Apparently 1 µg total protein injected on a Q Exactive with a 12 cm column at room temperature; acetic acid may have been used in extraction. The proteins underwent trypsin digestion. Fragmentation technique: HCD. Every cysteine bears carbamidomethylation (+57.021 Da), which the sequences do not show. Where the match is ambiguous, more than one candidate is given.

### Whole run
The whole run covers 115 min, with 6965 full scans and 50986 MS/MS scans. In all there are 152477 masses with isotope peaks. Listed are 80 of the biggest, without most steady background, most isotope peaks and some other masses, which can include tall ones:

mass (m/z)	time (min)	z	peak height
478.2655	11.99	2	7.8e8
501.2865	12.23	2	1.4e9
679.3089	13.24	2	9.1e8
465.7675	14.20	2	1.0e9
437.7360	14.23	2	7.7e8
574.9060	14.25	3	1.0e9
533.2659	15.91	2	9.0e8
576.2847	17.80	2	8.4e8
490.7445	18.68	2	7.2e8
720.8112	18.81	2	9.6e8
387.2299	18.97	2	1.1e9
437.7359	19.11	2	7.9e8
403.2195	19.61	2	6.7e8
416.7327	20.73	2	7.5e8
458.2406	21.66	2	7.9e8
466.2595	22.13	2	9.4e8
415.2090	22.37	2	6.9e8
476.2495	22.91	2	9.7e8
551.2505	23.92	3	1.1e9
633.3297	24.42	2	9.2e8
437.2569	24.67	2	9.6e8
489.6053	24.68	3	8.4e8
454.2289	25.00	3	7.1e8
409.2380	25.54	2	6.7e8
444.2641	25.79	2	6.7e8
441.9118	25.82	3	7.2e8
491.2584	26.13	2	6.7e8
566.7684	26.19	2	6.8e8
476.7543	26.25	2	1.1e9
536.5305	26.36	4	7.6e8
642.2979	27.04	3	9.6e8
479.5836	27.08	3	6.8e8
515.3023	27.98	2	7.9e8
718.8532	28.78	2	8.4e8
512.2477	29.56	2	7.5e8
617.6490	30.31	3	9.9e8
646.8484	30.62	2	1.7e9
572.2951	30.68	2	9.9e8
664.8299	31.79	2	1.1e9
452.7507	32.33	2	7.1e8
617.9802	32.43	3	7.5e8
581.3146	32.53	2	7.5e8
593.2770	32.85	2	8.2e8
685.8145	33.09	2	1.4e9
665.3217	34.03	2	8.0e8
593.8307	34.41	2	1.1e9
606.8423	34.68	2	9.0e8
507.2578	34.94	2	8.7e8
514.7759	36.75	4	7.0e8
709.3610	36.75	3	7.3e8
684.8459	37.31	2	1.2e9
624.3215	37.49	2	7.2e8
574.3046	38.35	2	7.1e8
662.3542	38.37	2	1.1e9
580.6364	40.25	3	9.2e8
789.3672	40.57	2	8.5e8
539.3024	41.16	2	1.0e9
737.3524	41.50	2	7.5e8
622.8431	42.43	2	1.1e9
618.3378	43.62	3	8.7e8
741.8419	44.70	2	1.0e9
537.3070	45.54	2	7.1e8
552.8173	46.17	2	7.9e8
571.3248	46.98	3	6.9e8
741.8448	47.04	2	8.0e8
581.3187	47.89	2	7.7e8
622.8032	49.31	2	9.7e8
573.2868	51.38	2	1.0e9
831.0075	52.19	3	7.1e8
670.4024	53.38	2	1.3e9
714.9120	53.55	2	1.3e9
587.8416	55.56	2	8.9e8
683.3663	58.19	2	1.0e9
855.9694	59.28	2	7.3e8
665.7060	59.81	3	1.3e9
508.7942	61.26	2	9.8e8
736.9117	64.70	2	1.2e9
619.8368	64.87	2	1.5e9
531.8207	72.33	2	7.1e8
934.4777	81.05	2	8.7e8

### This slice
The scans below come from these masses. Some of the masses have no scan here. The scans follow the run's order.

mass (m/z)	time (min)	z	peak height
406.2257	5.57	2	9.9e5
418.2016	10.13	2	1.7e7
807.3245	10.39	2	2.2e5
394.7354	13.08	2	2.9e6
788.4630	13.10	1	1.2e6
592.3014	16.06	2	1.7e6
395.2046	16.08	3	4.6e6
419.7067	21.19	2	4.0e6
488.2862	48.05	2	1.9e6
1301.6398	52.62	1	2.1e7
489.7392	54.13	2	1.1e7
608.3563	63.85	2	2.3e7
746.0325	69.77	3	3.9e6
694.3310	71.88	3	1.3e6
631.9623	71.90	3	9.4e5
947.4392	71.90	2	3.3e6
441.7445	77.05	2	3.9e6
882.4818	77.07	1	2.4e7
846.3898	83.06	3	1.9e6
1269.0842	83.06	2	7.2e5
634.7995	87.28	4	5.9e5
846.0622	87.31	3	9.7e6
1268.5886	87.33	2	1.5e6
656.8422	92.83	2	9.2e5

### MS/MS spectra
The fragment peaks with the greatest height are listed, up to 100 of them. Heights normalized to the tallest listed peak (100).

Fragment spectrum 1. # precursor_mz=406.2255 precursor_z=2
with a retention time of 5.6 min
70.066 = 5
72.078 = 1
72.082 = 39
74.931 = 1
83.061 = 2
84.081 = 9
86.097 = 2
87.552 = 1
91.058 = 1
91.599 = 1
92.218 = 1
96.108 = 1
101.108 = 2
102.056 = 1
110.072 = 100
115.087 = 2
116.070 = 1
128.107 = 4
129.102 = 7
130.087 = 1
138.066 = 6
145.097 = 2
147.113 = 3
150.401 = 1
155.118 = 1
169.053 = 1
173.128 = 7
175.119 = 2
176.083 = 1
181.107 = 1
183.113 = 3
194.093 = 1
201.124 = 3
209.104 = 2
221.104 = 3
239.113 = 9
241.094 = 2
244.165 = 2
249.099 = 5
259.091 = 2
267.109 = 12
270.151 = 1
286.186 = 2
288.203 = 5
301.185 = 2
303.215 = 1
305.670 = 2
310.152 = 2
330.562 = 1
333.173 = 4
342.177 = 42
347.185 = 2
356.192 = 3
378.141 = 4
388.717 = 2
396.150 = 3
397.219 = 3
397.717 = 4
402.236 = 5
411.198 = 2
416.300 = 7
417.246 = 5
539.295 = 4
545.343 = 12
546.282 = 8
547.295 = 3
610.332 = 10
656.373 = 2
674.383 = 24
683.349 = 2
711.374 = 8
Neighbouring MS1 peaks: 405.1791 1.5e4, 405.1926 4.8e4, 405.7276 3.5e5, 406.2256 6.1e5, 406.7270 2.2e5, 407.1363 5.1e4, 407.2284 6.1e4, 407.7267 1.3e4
Fragment ions:
  70.066 immonium P
  72.082 immonium V
  84.081 immonium K-NH3
  101.108 immonium K
  110.072 immonium H
  129.102 y1-H2O
  130.087 y1-NH3
  147.113 y1
  173.128 a2
  181.107 int AH-CO
  183.113 b2-H2O
  201.124 b2
  209.104 int AH
  221.104 int HT-H2O
  239.113 int HT
  244.165 y2
  270.151 y5++
  301.185 y3
  305.670 y6++
  310.152 int TAH
  347.185 y7-H2O++
  356.192 y7++
  397.219 parent-NH3++
  402.236 y4
  411.198 int TAHT
  539.295 y5
  610.332 y6
  711.374 y7
Peptide call: VTAHTGPK at M+1
Est. probability: 0.85
Competing matches: something else (0.15)

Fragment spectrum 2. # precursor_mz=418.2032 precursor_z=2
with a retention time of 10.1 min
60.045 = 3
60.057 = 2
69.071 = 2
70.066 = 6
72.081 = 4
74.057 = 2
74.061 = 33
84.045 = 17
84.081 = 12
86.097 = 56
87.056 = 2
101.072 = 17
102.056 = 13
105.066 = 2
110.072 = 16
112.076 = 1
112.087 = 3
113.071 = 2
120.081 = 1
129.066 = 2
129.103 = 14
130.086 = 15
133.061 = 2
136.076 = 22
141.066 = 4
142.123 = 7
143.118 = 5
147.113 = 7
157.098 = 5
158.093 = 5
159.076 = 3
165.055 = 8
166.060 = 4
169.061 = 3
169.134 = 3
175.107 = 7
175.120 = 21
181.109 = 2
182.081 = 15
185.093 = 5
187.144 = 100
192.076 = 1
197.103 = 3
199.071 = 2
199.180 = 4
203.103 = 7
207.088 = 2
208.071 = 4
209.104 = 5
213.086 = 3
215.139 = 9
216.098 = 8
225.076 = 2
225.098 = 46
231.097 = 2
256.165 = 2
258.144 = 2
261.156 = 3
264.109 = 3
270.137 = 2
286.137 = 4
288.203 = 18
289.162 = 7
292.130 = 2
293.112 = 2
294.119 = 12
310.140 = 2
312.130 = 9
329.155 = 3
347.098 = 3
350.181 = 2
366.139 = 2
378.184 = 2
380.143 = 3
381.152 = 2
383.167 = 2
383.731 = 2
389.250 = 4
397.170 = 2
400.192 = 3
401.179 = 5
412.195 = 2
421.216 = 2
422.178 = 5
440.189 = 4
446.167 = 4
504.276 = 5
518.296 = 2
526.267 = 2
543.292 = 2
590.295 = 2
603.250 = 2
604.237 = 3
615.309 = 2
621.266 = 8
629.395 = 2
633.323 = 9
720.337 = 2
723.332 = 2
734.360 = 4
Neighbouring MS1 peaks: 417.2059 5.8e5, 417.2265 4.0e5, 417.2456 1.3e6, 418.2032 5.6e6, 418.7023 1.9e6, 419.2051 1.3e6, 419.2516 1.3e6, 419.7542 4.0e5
Fragment ions:
  60.045 immonium S
  74.061 a1
  84.045 immonium Q-NH3
  86.097 immonium L/I
  101.072 immonium Q
  110.072 immonium H
  136.076 immonium Y
  182.081 y1
  187.144 a2
  215.139 b2
  292.130 y2-H2O
  293.112 y2-NH3
  294.119 int SHS-H2O
  310.140 y2
  312.130 int SHS
  380.143 y3-NH3
  397.170 y3
  421.216 b4-H2O
  440.189 int SHSQ
  526.267 b5
  603.250 y5-H2O
  604.237 y5-NH3
  621.266 y5
  734.360 y6
Peptide call: TISHSQY
Est. probability: 0.70
Competing matches: something else (0.30)

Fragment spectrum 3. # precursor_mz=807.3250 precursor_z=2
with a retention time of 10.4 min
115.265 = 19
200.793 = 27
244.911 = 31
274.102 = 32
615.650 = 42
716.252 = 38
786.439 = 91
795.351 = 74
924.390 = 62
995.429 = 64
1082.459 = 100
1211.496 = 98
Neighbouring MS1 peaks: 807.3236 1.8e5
Fragment ions:
  274.102 b3
  795.351 y7
  924.390 y8
  995.429 y9
  1082.459 y10
  1211.496 y11
Peptide call: ADSEESAETEESSSR
Est. probability: 0.90

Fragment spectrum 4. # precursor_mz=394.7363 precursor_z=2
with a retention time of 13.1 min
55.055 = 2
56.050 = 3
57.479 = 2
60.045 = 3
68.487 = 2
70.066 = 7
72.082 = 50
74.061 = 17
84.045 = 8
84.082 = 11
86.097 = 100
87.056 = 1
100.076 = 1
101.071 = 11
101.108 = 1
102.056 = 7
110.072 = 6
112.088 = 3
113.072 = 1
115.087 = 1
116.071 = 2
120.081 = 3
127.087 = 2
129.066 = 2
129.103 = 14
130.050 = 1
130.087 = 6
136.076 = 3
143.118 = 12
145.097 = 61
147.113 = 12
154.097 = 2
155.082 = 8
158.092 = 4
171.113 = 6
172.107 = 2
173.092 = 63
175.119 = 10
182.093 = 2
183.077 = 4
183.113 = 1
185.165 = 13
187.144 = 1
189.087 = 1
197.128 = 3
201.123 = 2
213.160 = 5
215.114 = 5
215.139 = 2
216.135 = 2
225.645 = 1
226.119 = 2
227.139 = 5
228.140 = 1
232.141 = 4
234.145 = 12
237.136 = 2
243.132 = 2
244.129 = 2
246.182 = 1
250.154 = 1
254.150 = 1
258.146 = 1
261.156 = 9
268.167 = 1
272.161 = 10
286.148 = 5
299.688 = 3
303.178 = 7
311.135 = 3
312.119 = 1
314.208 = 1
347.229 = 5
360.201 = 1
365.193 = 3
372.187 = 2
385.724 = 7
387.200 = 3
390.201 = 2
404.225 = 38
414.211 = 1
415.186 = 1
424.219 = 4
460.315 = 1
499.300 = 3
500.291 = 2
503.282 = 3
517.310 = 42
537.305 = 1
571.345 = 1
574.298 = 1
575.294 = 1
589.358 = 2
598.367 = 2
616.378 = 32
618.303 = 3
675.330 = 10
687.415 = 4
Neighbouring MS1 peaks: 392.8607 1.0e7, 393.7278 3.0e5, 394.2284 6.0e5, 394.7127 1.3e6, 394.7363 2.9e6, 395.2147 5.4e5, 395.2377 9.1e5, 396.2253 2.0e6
Fragment ions:
  72.082 immonium V
  74.061 a1
  86.097 immonium L/I
  101.071 int AG-CO
  112.088 immonium R-NH3
  129.066 int AG
  143.118 int AV-CO
  145.097 a2
  155.082 b2-H2O
  158.092 y1-NH3
  171.113 int AV
  173.092 b2
  175.119 y1
  185.165 int VL-CO
  187.144 int LT-CO
  197.128 int LT-H2O
  213.160 int VL
  215.114 y2-NH3
  215.139 int LT
  232.141 y2
  250.154 y5-H2O++
  254.150 b3-H2O
  272.161 b3
  286.148 y3-NH3
  299.688 y6-H2O++
  303.178 y3
  314.208 int VLT
  387.200 y4-NH3
  404.225 y4
  499.300 y5-H2O
  517.310 y5
  598.367 y6-H2O
  616.378 y6
  687.415 y7
Peptide call: TAVLTAGR
Est. probability: 0.99

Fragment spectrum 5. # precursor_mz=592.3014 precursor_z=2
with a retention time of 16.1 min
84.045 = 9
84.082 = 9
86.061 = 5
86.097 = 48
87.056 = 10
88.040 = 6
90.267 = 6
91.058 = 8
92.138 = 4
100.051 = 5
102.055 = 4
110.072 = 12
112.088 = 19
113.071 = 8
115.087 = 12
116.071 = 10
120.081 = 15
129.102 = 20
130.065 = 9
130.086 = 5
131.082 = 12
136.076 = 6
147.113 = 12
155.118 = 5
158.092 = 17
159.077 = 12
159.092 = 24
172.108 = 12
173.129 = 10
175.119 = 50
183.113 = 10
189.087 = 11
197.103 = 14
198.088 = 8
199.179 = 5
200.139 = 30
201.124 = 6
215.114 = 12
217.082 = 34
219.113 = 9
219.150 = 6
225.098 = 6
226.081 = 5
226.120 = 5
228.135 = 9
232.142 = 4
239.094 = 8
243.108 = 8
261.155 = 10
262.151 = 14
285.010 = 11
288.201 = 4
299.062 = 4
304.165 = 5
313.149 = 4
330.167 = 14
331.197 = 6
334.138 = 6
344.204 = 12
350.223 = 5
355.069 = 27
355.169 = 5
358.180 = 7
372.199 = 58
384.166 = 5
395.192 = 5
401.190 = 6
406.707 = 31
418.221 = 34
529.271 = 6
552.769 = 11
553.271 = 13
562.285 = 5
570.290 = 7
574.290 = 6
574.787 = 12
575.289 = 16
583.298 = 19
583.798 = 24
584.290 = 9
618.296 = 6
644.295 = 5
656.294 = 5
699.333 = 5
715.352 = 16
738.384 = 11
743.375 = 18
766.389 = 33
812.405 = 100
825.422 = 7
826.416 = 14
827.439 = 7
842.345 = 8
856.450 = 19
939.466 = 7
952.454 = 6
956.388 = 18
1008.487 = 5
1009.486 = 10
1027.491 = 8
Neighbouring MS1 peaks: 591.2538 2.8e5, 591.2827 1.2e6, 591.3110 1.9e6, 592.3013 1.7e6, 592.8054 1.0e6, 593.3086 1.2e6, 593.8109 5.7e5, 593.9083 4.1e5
Fragment ions:
  84.045 immonium E-H2O
  102.055 immonium E
  112.088 immonium R-NH3
  131.082 a2
  158.092 y1-NH3
  159.077 b2
  159.092 immonium W
  175.119 y1
  198.088 b3-H2O
  215.114 y2-NH3
  232.142 y2
  344.204 a4
  355.169 b4-NH3
  358.180 y6++
  372.199 b4
  395.192 int PPAE
  401.190 y3-NH3
  406.707 y7++
  418.221 y3
  583.298 parent-H2O++
  583.798 parent-H2O++ M+1
  618.296 y5
  715.352 y6
  766.389 b8
  812.405 y7
  1009.486 b10
Peptide call: GTGRPPAEWGR
Est. probability: 0.99

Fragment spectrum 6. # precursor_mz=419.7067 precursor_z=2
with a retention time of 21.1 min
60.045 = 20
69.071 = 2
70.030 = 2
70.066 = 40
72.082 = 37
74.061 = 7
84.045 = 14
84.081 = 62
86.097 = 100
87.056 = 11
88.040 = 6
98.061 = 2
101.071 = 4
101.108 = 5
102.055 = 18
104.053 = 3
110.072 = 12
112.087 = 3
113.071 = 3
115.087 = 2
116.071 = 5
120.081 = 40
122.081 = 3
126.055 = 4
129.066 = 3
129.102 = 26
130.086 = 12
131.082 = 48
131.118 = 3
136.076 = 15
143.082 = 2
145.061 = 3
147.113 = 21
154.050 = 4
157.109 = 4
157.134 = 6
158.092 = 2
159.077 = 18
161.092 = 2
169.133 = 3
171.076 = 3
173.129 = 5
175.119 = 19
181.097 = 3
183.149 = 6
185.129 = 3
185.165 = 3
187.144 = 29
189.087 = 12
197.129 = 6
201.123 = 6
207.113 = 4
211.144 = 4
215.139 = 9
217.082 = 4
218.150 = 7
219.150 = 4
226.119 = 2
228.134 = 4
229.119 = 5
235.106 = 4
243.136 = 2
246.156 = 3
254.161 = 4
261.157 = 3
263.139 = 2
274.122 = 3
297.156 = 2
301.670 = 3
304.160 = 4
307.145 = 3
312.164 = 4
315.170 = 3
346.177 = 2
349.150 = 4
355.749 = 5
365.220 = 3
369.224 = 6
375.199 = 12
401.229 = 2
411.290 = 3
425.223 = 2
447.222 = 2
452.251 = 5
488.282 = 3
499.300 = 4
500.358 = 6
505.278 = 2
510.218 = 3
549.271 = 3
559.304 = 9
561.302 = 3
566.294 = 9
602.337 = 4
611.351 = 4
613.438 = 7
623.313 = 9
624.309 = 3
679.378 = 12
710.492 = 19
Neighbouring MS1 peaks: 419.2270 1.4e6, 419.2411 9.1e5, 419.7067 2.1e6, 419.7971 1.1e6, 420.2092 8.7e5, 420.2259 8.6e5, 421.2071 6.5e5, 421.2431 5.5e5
Fragment ions:
  60.045 a1
  72.082 immonium V
  84.045 immonium E-H2O
  102.055 immonium E
  112.087 immonium R-NH3
  120.081 immonium F
  145.061 b2
  157.109 y1-H2O
  158.092 y1-NH3
  175.119 y1
  274.122 b3-H2O
  304.160 y2
  349.150 b4
Peptide call: SGFGVSER
Est. probability: 0.25
Competing matches: something else (0.75)

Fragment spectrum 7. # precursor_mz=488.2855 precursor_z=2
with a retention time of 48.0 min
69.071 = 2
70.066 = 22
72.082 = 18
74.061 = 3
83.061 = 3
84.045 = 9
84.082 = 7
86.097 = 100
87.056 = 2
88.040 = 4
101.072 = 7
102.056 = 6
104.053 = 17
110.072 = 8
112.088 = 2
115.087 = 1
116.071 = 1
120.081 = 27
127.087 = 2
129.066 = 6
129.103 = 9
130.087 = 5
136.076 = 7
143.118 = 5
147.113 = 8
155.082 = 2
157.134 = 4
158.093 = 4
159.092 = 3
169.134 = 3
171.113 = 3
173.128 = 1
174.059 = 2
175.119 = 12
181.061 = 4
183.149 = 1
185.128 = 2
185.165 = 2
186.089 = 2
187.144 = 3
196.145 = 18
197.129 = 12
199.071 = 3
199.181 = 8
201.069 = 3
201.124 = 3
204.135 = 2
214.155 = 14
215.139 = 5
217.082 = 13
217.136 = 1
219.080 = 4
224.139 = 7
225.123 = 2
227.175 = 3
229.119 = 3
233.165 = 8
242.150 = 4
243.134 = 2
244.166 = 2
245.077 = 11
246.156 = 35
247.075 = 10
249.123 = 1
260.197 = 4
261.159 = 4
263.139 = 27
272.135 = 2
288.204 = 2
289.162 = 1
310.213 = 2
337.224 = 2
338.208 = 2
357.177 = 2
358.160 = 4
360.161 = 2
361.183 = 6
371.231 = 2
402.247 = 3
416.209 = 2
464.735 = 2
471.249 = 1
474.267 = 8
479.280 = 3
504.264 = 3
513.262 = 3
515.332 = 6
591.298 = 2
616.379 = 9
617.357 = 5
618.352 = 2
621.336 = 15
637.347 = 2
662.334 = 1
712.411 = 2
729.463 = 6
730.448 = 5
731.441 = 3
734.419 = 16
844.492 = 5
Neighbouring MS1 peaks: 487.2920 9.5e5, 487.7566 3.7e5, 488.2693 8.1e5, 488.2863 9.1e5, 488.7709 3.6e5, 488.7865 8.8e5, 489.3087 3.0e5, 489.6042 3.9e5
Fragment ions:
  84.045 immonium Q-NH3
  86.097 immonium L/I
  88.040 immonium D
  101.072 a1
  112.088 immonium R-NH3
  120.081 immonium F
  158.093 y1-NH3
  175.119 y1
  214.155 a2
  224.139 b2-H2O
  225.123 b2-NH3
  242.150 b2
  246.156 y2
  337.224 b3-H2O
  338.208 b3-NH3
  361.183 y3
  474.267 y4
  479.280 parent-H2O++
  621.336 y5
  734.419 y6
Peptide call: QILFIDAR
Est. probability: 0.99

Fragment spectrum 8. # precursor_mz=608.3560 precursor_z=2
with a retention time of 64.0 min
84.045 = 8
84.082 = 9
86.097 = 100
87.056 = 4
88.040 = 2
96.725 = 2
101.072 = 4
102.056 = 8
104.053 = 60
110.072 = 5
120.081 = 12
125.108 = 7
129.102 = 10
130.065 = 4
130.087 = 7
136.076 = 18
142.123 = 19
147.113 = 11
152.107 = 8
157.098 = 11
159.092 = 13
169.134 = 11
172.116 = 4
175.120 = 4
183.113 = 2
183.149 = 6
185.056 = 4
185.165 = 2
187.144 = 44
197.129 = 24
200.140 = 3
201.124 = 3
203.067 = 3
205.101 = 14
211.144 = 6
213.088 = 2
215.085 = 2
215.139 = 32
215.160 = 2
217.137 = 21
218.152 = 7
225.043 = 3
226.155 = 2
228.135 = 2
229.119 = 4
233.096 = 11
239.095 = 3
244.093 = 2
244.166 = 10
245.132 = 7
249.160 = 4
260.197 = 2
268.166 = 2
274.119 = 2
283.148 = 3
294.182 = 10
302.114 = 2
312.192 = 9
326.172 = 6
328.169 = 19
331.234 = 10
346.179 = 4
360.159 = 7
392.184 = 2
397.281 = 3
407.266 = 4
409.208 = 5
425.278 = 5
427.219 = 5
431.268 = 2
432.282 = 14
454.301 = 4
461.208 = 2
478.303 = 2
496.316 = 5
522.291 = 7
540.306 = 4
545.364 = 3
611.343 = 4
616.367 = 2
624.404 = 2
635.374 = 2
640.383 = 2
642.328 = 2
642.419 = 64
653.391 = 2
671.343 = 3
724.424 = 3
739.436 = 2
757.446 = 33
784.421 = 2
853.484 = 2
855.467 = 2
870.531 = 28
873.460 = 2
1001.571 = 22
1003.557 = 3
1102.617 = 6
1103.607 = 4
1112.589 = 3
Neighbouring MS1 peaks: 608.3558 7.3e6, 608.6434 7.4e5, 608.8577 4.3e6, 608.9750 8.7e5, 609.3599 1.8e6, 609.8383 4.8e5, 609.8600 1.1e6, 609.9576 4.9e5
Fragment ions:
  84.082 immonium K-NH3
  86.097 immonium L/I
  88.040 immonium D
  104.053 immonium M
  129.102 y1-H2O
  130.087 y1-NH3
  147.113 y1
  183.149 int PL-CO
  187.144 a2
  197.129 b2-H2O
  200.140 y2-H2O
  201.124 y2-NH3
  205.101 int TM-CO
  211.144 int PL
  213.088 int DP
  215.085 int TM-H2O
  215.139 b2
  217.137 int ML-CO
  218.152 y2
  229.119 int LD
  233.096 int TM
  245.132 int ML
  294.182 int PLT-H2O
  312.192 int PLT
  326.172 int LDP
  328.169 b3-H2O
  331.234 y3
  346.179 b3
  360.159 int MLD
  425.278 int PLTL
  427.219 int DPLT
  432.282 y4
  461.208 int TMLD
  496.316 int PLTLA
  545.364 y5
  624.404 y6-H2O
  642.419 y6
  671.343 b6
  739.436 y7-H2O
  757.446 y7
  784.421 b7
  870.531 y8
  1001.571 y9
  1102.617 y10
Peptide call: LTMLDPLTLAK
Est. probability: 0.99

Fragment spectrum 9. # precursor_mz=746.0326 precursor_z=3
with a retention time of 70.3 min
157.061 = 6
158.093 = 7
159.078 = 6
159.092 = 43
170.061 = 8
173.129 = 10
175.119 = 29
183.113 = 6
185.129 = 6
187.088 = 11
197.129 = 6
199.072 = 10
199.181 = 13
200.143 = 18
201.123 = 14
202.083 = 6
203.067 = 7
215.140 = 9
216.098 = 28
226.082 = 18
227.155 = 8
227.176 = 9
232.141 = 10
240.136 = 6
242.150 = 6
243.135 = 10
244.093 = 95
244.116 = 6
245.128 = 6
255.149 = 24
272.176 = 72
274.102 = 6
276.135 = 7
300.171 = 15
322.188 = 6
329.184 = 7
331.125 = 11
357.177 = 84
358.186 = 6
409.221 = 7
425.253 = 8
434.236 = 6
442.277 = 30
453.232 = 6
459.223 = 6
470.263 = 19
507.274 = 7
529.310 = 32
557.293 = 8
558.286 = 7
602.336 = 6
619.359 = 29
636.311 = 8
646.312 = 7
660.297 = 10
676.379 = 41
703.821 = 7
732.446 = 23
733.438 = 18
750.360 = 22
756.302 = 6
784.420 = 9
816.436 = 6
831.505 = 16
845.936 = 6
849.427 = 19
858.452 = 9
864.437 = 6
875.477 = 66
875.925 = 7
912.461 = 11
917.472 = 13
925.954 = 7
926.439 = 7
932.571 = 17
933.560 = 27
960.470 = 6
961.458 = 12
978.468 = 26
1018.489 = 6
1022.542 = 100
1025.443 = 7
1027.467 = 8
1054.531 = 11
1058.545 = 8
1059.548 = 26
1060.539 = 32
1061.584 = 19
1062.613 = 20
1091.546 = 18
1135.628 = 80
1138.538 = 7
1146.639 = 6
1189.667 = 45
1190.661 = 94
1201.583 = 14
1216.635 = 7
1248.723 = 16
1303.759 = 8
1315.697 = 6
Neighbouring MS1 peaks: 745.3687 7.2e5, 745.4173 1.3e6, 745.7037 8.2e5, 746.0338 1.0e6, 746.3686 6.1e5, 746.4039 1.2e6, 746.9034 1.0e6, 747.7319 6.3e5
Fragment ions:
  158.093 y1-NH3
  173.129 a2
  175.119 y1
  183.113 b2-H2O
  201.123 b2
  646.312 y5
  703.821 b13++
  845.936 y15++
  917.472 y8
  925.954 y16++
  961.458 y17++
  1018.489 y18++
  1054.531 y9
  1201.583 y10
Peptide call: ISNACGTFALFHSLANLEDR
Est. probability: 0.90
Probably co-isolated: WIGAETVLPISFR, charge 2, m/z 744.92; its peaks: b2 300.171, y2 322.188, y3 409.221, y5 619.359, y6 732.446, y7 831.505

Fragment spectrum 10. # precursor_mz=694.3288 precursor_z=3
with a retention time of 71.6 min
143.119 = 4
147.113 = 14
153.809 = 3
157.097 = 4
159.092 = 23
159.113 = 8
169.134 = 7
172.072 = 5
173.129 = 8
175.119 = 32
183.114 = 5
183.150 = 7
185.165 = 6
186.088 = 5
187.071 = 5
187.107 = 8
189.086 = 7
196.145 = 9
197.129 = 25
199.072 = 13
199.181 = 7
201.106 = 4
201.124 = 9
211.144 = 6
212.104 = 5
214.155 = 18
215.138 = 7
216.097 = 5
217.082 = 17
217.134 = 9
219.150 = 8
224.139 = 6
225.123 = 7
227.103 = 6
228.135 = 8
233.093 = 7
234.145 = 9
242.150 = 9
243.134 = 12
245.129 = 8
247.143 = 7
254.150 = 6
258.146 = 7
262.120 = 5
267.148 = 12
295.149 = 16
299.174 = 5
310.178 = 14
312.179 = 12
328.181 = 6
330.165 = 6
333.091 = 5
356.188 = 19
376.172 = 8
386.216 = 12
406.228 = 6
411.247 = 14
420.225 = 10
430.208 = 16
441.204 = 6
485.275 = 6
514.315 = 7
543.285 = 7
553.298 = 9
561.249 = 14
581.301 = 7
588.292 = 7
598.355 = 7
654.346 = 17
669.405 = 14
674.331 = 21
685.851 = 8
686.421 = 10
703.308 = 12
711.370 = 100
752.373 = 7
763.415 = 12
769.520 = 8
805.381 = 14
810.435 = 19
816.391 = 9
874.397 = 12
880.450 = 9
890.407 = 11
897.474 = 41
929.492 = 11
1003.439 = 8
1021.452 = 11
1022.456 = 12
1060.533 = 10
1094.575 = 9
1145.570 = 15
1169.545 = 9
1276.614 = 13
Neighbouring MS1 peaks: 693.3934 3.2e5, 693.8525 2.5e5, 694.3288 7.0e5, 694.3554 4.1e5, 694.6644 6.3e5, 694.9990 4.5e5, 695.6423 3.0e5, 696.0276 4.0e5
Fragment ions:
  157.097 int VG
  159.092 immonium W
  159.113 int SV-CO
  175.119 y1
  186.088 int GQ
  187.107 int SV
  189.086 int SE-CO
  199.072 int SE-H2O
  201.106 a2
  214.155 int QL-CO
  217.082 int SE
  217.134 int PF-CO
  242.150 int QL
  245.129 int PF
  295.149 y2-NH3
  299.174 int GQL
  312.179 y2
  356.188 y6++
  376.172 b3
  411.247 y3
  430.208 int PFGQ
  561.249 b5
  654.346 y5
  674.331 b6
  711.370 y6
  805.381 b7
  810.435 y7
  816.391 y14-NH3++
  874.397 b8-H2O
  880.450 y8-NH3
  897.474 y8
  1003.439 b9-H2O
  1021.452 b9
  1022.456 b9 M+1
  1060.533 y9
  1276.614 y11
Peptide call: MPFGQLMSEYSVGGWVHR
Est. probability: 0.98

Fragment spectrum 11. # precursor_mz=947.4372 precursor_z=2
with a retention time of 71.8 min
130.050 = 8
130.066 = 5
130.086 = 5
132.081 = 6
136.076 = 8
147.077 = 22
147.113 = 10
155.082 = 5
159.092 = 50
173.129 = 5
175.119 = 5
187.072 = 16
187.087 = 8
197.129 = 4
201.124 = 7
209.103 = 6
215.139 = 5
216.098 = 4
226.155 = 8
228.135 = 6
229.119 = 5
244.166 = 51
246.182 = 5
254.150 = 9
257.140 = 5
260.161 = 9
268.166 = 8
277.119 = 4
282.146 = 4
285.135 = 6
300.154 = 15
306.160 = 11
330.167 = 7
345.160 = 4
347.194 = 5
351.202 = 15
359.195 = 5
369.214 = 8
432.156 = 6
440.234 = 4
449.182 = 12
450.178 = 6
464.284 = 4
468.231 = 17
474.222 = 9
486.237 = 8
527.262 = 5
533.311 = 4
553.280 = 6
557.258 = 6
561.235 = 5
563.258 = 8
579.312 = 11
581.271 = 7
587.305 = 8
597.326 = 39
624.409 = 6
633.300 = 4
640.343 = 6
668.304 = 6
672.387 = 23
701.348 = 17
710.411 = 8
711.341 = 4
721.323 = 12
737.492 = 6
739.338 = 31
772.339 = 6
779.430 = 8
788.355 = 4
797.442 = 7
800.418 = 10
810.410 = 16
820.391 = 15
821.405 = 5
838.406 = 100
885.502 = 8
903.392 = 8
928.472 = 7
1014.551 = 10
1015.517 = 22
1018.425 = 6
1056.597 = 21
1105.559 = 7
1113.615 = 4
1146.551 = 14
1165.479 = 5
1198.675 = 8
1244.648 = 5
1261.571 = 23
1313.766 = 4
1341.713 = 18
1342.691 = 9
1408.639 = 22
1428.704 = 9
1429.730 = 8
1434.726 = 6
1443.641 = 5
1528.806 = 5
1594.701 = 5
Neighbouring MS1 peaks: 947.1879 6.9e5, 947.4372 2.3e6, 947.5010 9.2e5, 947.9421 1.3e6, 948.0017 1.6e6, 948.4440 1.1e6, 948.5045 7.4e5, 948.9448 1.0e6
Fragment ions:
  130.086 y1-NH3
  147.113 y1
  159.092 immonium W
  187.072 b2
  226.155 y2-H2O
  244.166 y2
  282.146 b3-H2O
  300.154 b3
  359.195 y3
  449.182 int WFD
  468.231 b4-H2O
  474.222 y4
  486.237 b4
  587.305 y5
  633.300 b5
  701.348 y6
  800.418 y7
  928.472 y8
  1015.517 y9
  1146.551 y10
  1261.571 y11
  1408.639 y12
  1594.701 y13
Peptide call: EGIWFDMSQVNLDDPK
Est. probability: 0.99

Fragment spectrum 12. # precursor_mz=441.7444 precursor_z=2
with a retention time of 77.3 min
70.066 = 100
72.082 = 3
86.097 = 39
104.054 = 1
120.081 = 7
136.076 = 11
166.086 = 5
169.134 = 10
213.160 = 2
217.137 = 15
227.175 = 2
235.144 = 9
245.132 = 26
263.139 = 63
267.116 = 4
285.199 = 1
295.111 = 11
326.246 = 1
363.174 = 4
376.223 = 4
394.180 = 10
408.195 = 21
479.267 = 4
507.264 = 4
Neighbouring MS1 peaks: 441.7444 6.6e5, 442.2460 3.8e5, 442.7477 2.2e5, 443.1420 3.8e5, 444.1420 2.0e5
Fragment ions:
  70.066 immonium P
  72.082 immonium V
  86.097 immonium L/I
  104.054 immonium M
  120.081 immonium F
  136.076 immonium Y
  166.086 y1
  213.160 int VI
  217.137 a2
  245.132 b2
  263.139 y2
  267.116 int MY-CO
  295.111 int MY
  376.223 y3
  394.180 int MYV
  408.195 b3
  479.267 a4
  507.264 b4
Peptide call: IMYVIPF
Est. probability: 0.95

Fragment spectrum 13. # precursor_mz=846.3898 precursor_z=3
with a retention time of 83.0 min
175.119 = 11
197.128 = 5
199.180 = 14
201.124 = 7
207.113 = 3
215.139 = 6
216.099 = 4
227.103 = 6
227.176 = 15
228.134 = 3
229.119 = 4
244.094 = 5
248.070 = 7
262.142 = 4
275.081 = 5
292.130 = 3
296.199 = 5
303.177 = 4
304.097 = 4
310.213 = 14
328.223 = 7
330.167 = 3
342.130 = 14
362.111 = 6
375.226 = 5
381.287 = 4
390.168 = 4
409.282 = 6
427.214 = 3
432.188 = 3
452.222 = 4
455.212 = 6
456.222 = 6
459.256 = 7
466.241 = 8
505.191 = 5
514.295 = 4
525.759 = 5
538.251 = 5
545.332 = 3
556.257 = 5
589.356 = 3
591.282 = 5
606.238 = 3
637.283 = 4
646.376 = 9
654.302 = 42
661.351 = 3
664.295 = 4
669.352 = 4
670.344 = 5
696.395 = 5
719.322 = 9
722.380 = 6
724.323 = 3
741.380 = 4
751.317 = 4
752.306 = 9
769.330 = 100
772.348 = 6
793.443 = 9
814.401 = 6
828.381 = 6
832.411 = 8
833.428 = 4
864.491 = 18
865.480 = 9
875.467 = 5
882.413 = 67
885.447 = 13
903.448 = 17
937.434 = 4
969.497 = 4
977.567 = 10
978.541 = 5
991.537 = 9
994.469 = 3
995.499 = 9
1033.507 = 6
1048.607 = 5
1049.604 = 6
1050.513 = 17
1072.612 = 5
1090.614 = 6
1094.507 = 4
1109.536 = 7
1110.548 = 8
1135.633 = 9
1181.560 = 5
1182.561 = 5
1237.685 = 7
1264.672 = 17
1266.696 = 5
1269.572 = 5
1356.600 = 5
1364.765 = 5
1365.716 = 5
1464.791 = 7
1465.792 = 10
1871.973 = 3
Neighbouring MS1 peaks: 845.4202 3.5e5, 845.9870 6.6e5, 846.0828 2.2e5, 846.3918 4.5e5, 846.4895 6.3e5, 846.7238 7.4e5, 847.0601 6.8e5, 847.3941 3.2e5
Fragment ions:
  175.119 y1
  197.128 int LT-H2O
  199.180 int LI-CO
  201.124 int DL-CO
  215.139 int LT
  227.103 int PE
  227.176 int LI
  228.134 int NL
  229.119 int DL
  248.070 int SC
  275.081 int CN
  292.130 int YQ
  303.177 y2
  304.097 int N[Deamidated]GM
  310.213 int LTL-H2O
  328.223 int LTL
  330.167 int DLT
  342.130 int PED
  362.111 int SCN
  390.168 b3
  455.212 int PEDL
  466.241 y3
  505.191 b4
  637.283 y5-NH3
  654.302 y5
  719.322 b6
  752.306 y6-NH3
  769.330 y6
  814.401 b7-H2O
  832.411 b7
  882.413 y7
  903.448 b8
  995.499 y8
  1050.513 b9
  1109.536 y9
  1110.548 y9 M+1
  1181.560 b10
  1182.561 b10 M+1
  1269.572 y10
  1356.600 y11
Peptide call: YPEDLTLAFMSCNLIN[Deamidated]GMYQR
Est. probability: 0.99

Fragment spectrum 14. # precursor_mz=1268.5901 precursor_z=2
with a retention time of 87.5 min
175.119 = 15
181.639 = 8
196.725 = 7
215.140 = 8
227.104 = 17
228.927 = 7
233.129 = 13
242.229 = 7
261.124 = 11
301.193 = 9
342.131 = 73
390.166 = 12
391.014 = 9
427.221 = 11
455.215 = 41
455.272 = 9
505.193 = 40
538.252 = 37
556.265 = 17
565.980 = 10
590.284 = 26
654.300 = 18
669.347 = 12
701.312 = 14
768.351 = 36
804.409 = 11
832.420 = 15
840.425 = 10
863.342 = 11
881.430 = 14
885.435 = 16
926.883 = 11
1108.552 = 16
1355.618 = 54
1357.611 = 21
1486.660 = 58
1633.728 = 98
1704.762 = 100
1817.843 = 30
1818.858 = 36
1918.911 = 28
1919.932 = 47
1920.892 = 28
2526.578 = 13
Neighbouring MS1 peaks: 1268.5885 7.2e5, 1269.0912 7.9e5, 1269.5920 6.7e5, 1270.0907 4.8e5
Against scan 13, the neutral mass is about 0.98 Da lighter. Shared peaks include that scan's b3, b4, y1 and y5. Shifted by that mass: that scan's y6 to 768.351, y7 to 881.430, y9 to 1108.552, y11 to 1355.618.
Fragment ions:
  175.119 y1
  215.140 int LT
  227.104 int PE
  233.129 a2
  261.124 b2
  342.131 int PED
  390.166 b3
  455.215 int PEDL
  505.193 b4
  556.265 int PEDLT
  654.300 y5
  669.347 int PEDLTL
  701.312 b6-H2O
  768.351 y6
  881.430 y7
  885.435 b8-H2O
  1108.552 y9
  1355.618 y11
  1486.660 y12
  1633.728 y13
  1704.762 y14
  1817.843 y15
  1818.858 y15 M+1
  1918.911 y16
Peptide call: YPEDLTLAFMSCNLINGMYQR
Est. probability: 0.99

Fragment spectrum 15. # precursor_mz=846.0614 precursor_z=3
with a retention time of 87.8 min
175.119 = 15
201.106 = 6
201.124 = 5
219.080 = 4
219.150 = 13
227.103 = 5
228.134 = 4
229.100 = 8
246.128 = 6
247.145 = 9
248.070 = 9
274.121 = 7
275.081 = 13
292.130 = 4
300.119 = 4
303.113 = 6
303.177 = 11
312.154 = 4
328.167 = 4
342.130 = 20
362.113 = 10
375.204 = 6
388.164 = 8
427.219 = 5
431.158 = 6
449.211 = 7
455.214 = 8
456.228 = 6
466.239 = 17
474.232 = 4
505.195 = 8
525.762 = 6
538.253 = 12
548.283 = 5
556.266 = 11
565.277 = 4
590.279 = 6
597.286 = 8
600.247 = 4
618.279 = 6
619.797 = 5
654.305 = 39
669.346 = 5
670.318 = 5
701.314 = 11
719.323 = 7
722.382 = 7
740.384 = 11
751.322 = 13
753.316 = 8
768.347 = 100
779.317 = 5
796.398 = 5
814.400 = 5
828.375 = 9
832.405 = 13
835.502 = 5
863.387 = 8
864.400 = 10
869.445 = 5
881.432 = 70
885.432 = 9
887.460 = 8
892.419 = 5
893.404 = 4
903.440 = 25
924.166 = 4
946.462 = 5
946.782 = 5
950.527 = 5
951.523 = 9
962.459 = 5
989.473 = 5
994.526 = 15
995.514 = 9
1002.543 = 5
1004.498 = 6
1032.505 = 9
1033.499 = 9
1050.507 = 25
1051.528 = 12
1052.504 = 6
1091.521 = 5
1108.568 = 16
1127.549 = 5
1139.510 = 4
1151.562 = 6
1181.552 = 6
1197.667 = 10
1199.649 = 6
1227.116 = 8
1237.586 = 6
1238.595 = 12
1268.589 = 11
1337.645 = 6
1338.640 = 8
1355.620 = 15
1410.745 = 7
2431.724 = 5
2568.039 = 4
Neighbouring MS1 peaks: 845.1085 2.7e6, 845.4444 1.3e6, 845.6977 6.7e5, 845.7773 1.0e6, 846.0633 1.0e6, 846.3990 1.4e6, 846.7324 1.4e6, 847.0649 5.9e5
The same neutral mass as scan 14, at another charge and at about the same time. The peaks in common include that scan's b4, y1, y5, y6, y7, y9 and y11.
Fragment ions:
  175.119 y1
  219.080 int MS
  227.103 int PE
  228.134 int NL
  248.070 int SC
  275.081 int CN
  292.130 int YQ
  303.113 int NGM
  303.177 y2
  342.130 int PED
  362.113 int SCN
  388.164 int CNL
  449.211 y3-NH3
  455.214 int PEDL
  466.239 y3
  505.195 b4
  590.279 a5
  597.286 y4
  618.279 b5
  654.305 y5
  669.346 int PEDLTL
  701.314 b6-H2O
  719.323 b6
  751.322 y6-NH3
  768.347 y6
  814.400 b7-H2O
  832.405 b7
  864.400 y7-NH3
  881.432 y7
  885.432 b8-H2O
  903.440 b8
  994.526 y8
  1032.505 b9-H2O
  1050.507 b9
  1091.521 y9-NH3
  1108.568 y9
  1181.552 b10
  1268.589 b11
  1355.620 y11
Peptide call: YPEDLTLAFMSCNLINGMYQR
Est. probability: 0.99

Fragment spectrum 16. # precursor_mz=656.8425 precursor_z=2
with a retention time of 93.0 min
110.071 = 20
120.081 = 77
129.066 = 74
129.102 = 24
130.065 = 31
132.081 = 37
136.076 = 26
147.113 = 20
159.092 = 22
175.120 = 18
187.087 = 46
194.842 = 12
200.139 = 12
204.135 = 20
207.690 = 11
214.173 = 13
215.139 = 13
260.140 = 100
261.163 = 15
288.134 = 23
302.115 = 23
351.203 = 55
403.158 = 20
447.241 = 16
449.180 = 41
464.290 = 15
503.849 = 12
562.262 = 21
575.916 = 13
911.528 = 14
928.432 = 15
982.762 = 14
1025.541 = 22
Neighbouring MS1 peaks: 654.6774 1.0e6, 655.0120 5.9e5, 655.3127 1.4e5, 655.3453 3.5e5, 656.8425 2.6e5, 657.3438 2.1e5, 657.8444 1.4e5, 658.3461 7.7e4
Fragment ions:
  120.081 immonium F
  129.102 y1-H2O
  147.113 y1
  159.092 immonium W
  204.135 y2
  260.140 a2
  288.134 b2
  302.115 int WD
  351.203 y3
  403.158 b3
  447.241 int WFL
  449.180 int DWF
  464.290 y4
  562.262 int DWFL
  1025.541 y8
Peptide call: TWDWFLLFGK
Est. probability: 0.99

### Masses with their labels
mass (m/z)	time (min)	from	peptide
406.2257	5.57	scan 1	VTAHTGPK at M+1
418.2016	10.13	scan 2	TISHSQY (uncertain)
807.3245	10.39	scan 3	ADSEESAETEESSSR
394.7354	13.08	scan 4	TAVLTAGR
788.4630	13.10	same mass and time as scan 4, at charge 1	TAVLTAGR
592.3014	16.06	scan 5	GTGRPPAEWGR
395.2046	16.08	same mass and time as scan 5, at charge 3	GTGRPPAEWGR
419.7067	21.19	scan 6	SGFGVSER (only a guess)
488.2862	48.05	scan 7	QILFIDAR
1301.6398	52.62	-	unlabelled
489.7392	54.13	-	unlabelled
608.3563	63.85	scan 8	LTMLDPLTLAK
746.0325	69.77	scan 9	ISNACGTFALFHSLANLEDR
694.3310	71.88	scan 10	MPFGQLMSEYSVGGWVHR
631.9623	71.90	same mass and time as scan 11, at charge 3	EGIWFDMSQVNLDDPK
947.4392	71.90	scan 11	EGIWFDMSQVNLDDPK
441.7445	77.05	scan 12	IMYVIPF
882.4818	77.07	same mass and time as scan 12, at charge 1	IMYVIPF
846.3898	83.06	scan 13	YPEDLTLAFMSCNLIN[Deamidated]GMYQR
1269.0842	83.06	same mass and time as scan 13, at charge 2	YPEDLTLAFMSCNLIN[Deamidated]GMYQR
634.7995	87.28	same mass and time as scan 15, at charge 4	YPEDLTLAFMSCNLINGMYQR
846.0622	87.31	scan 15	YPEDLTLAFMSCNLINGMYQR
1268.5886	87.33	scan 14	YPEDLTLAFMSCNLINGMYQR
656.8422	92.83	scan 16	TWDWFLLFGK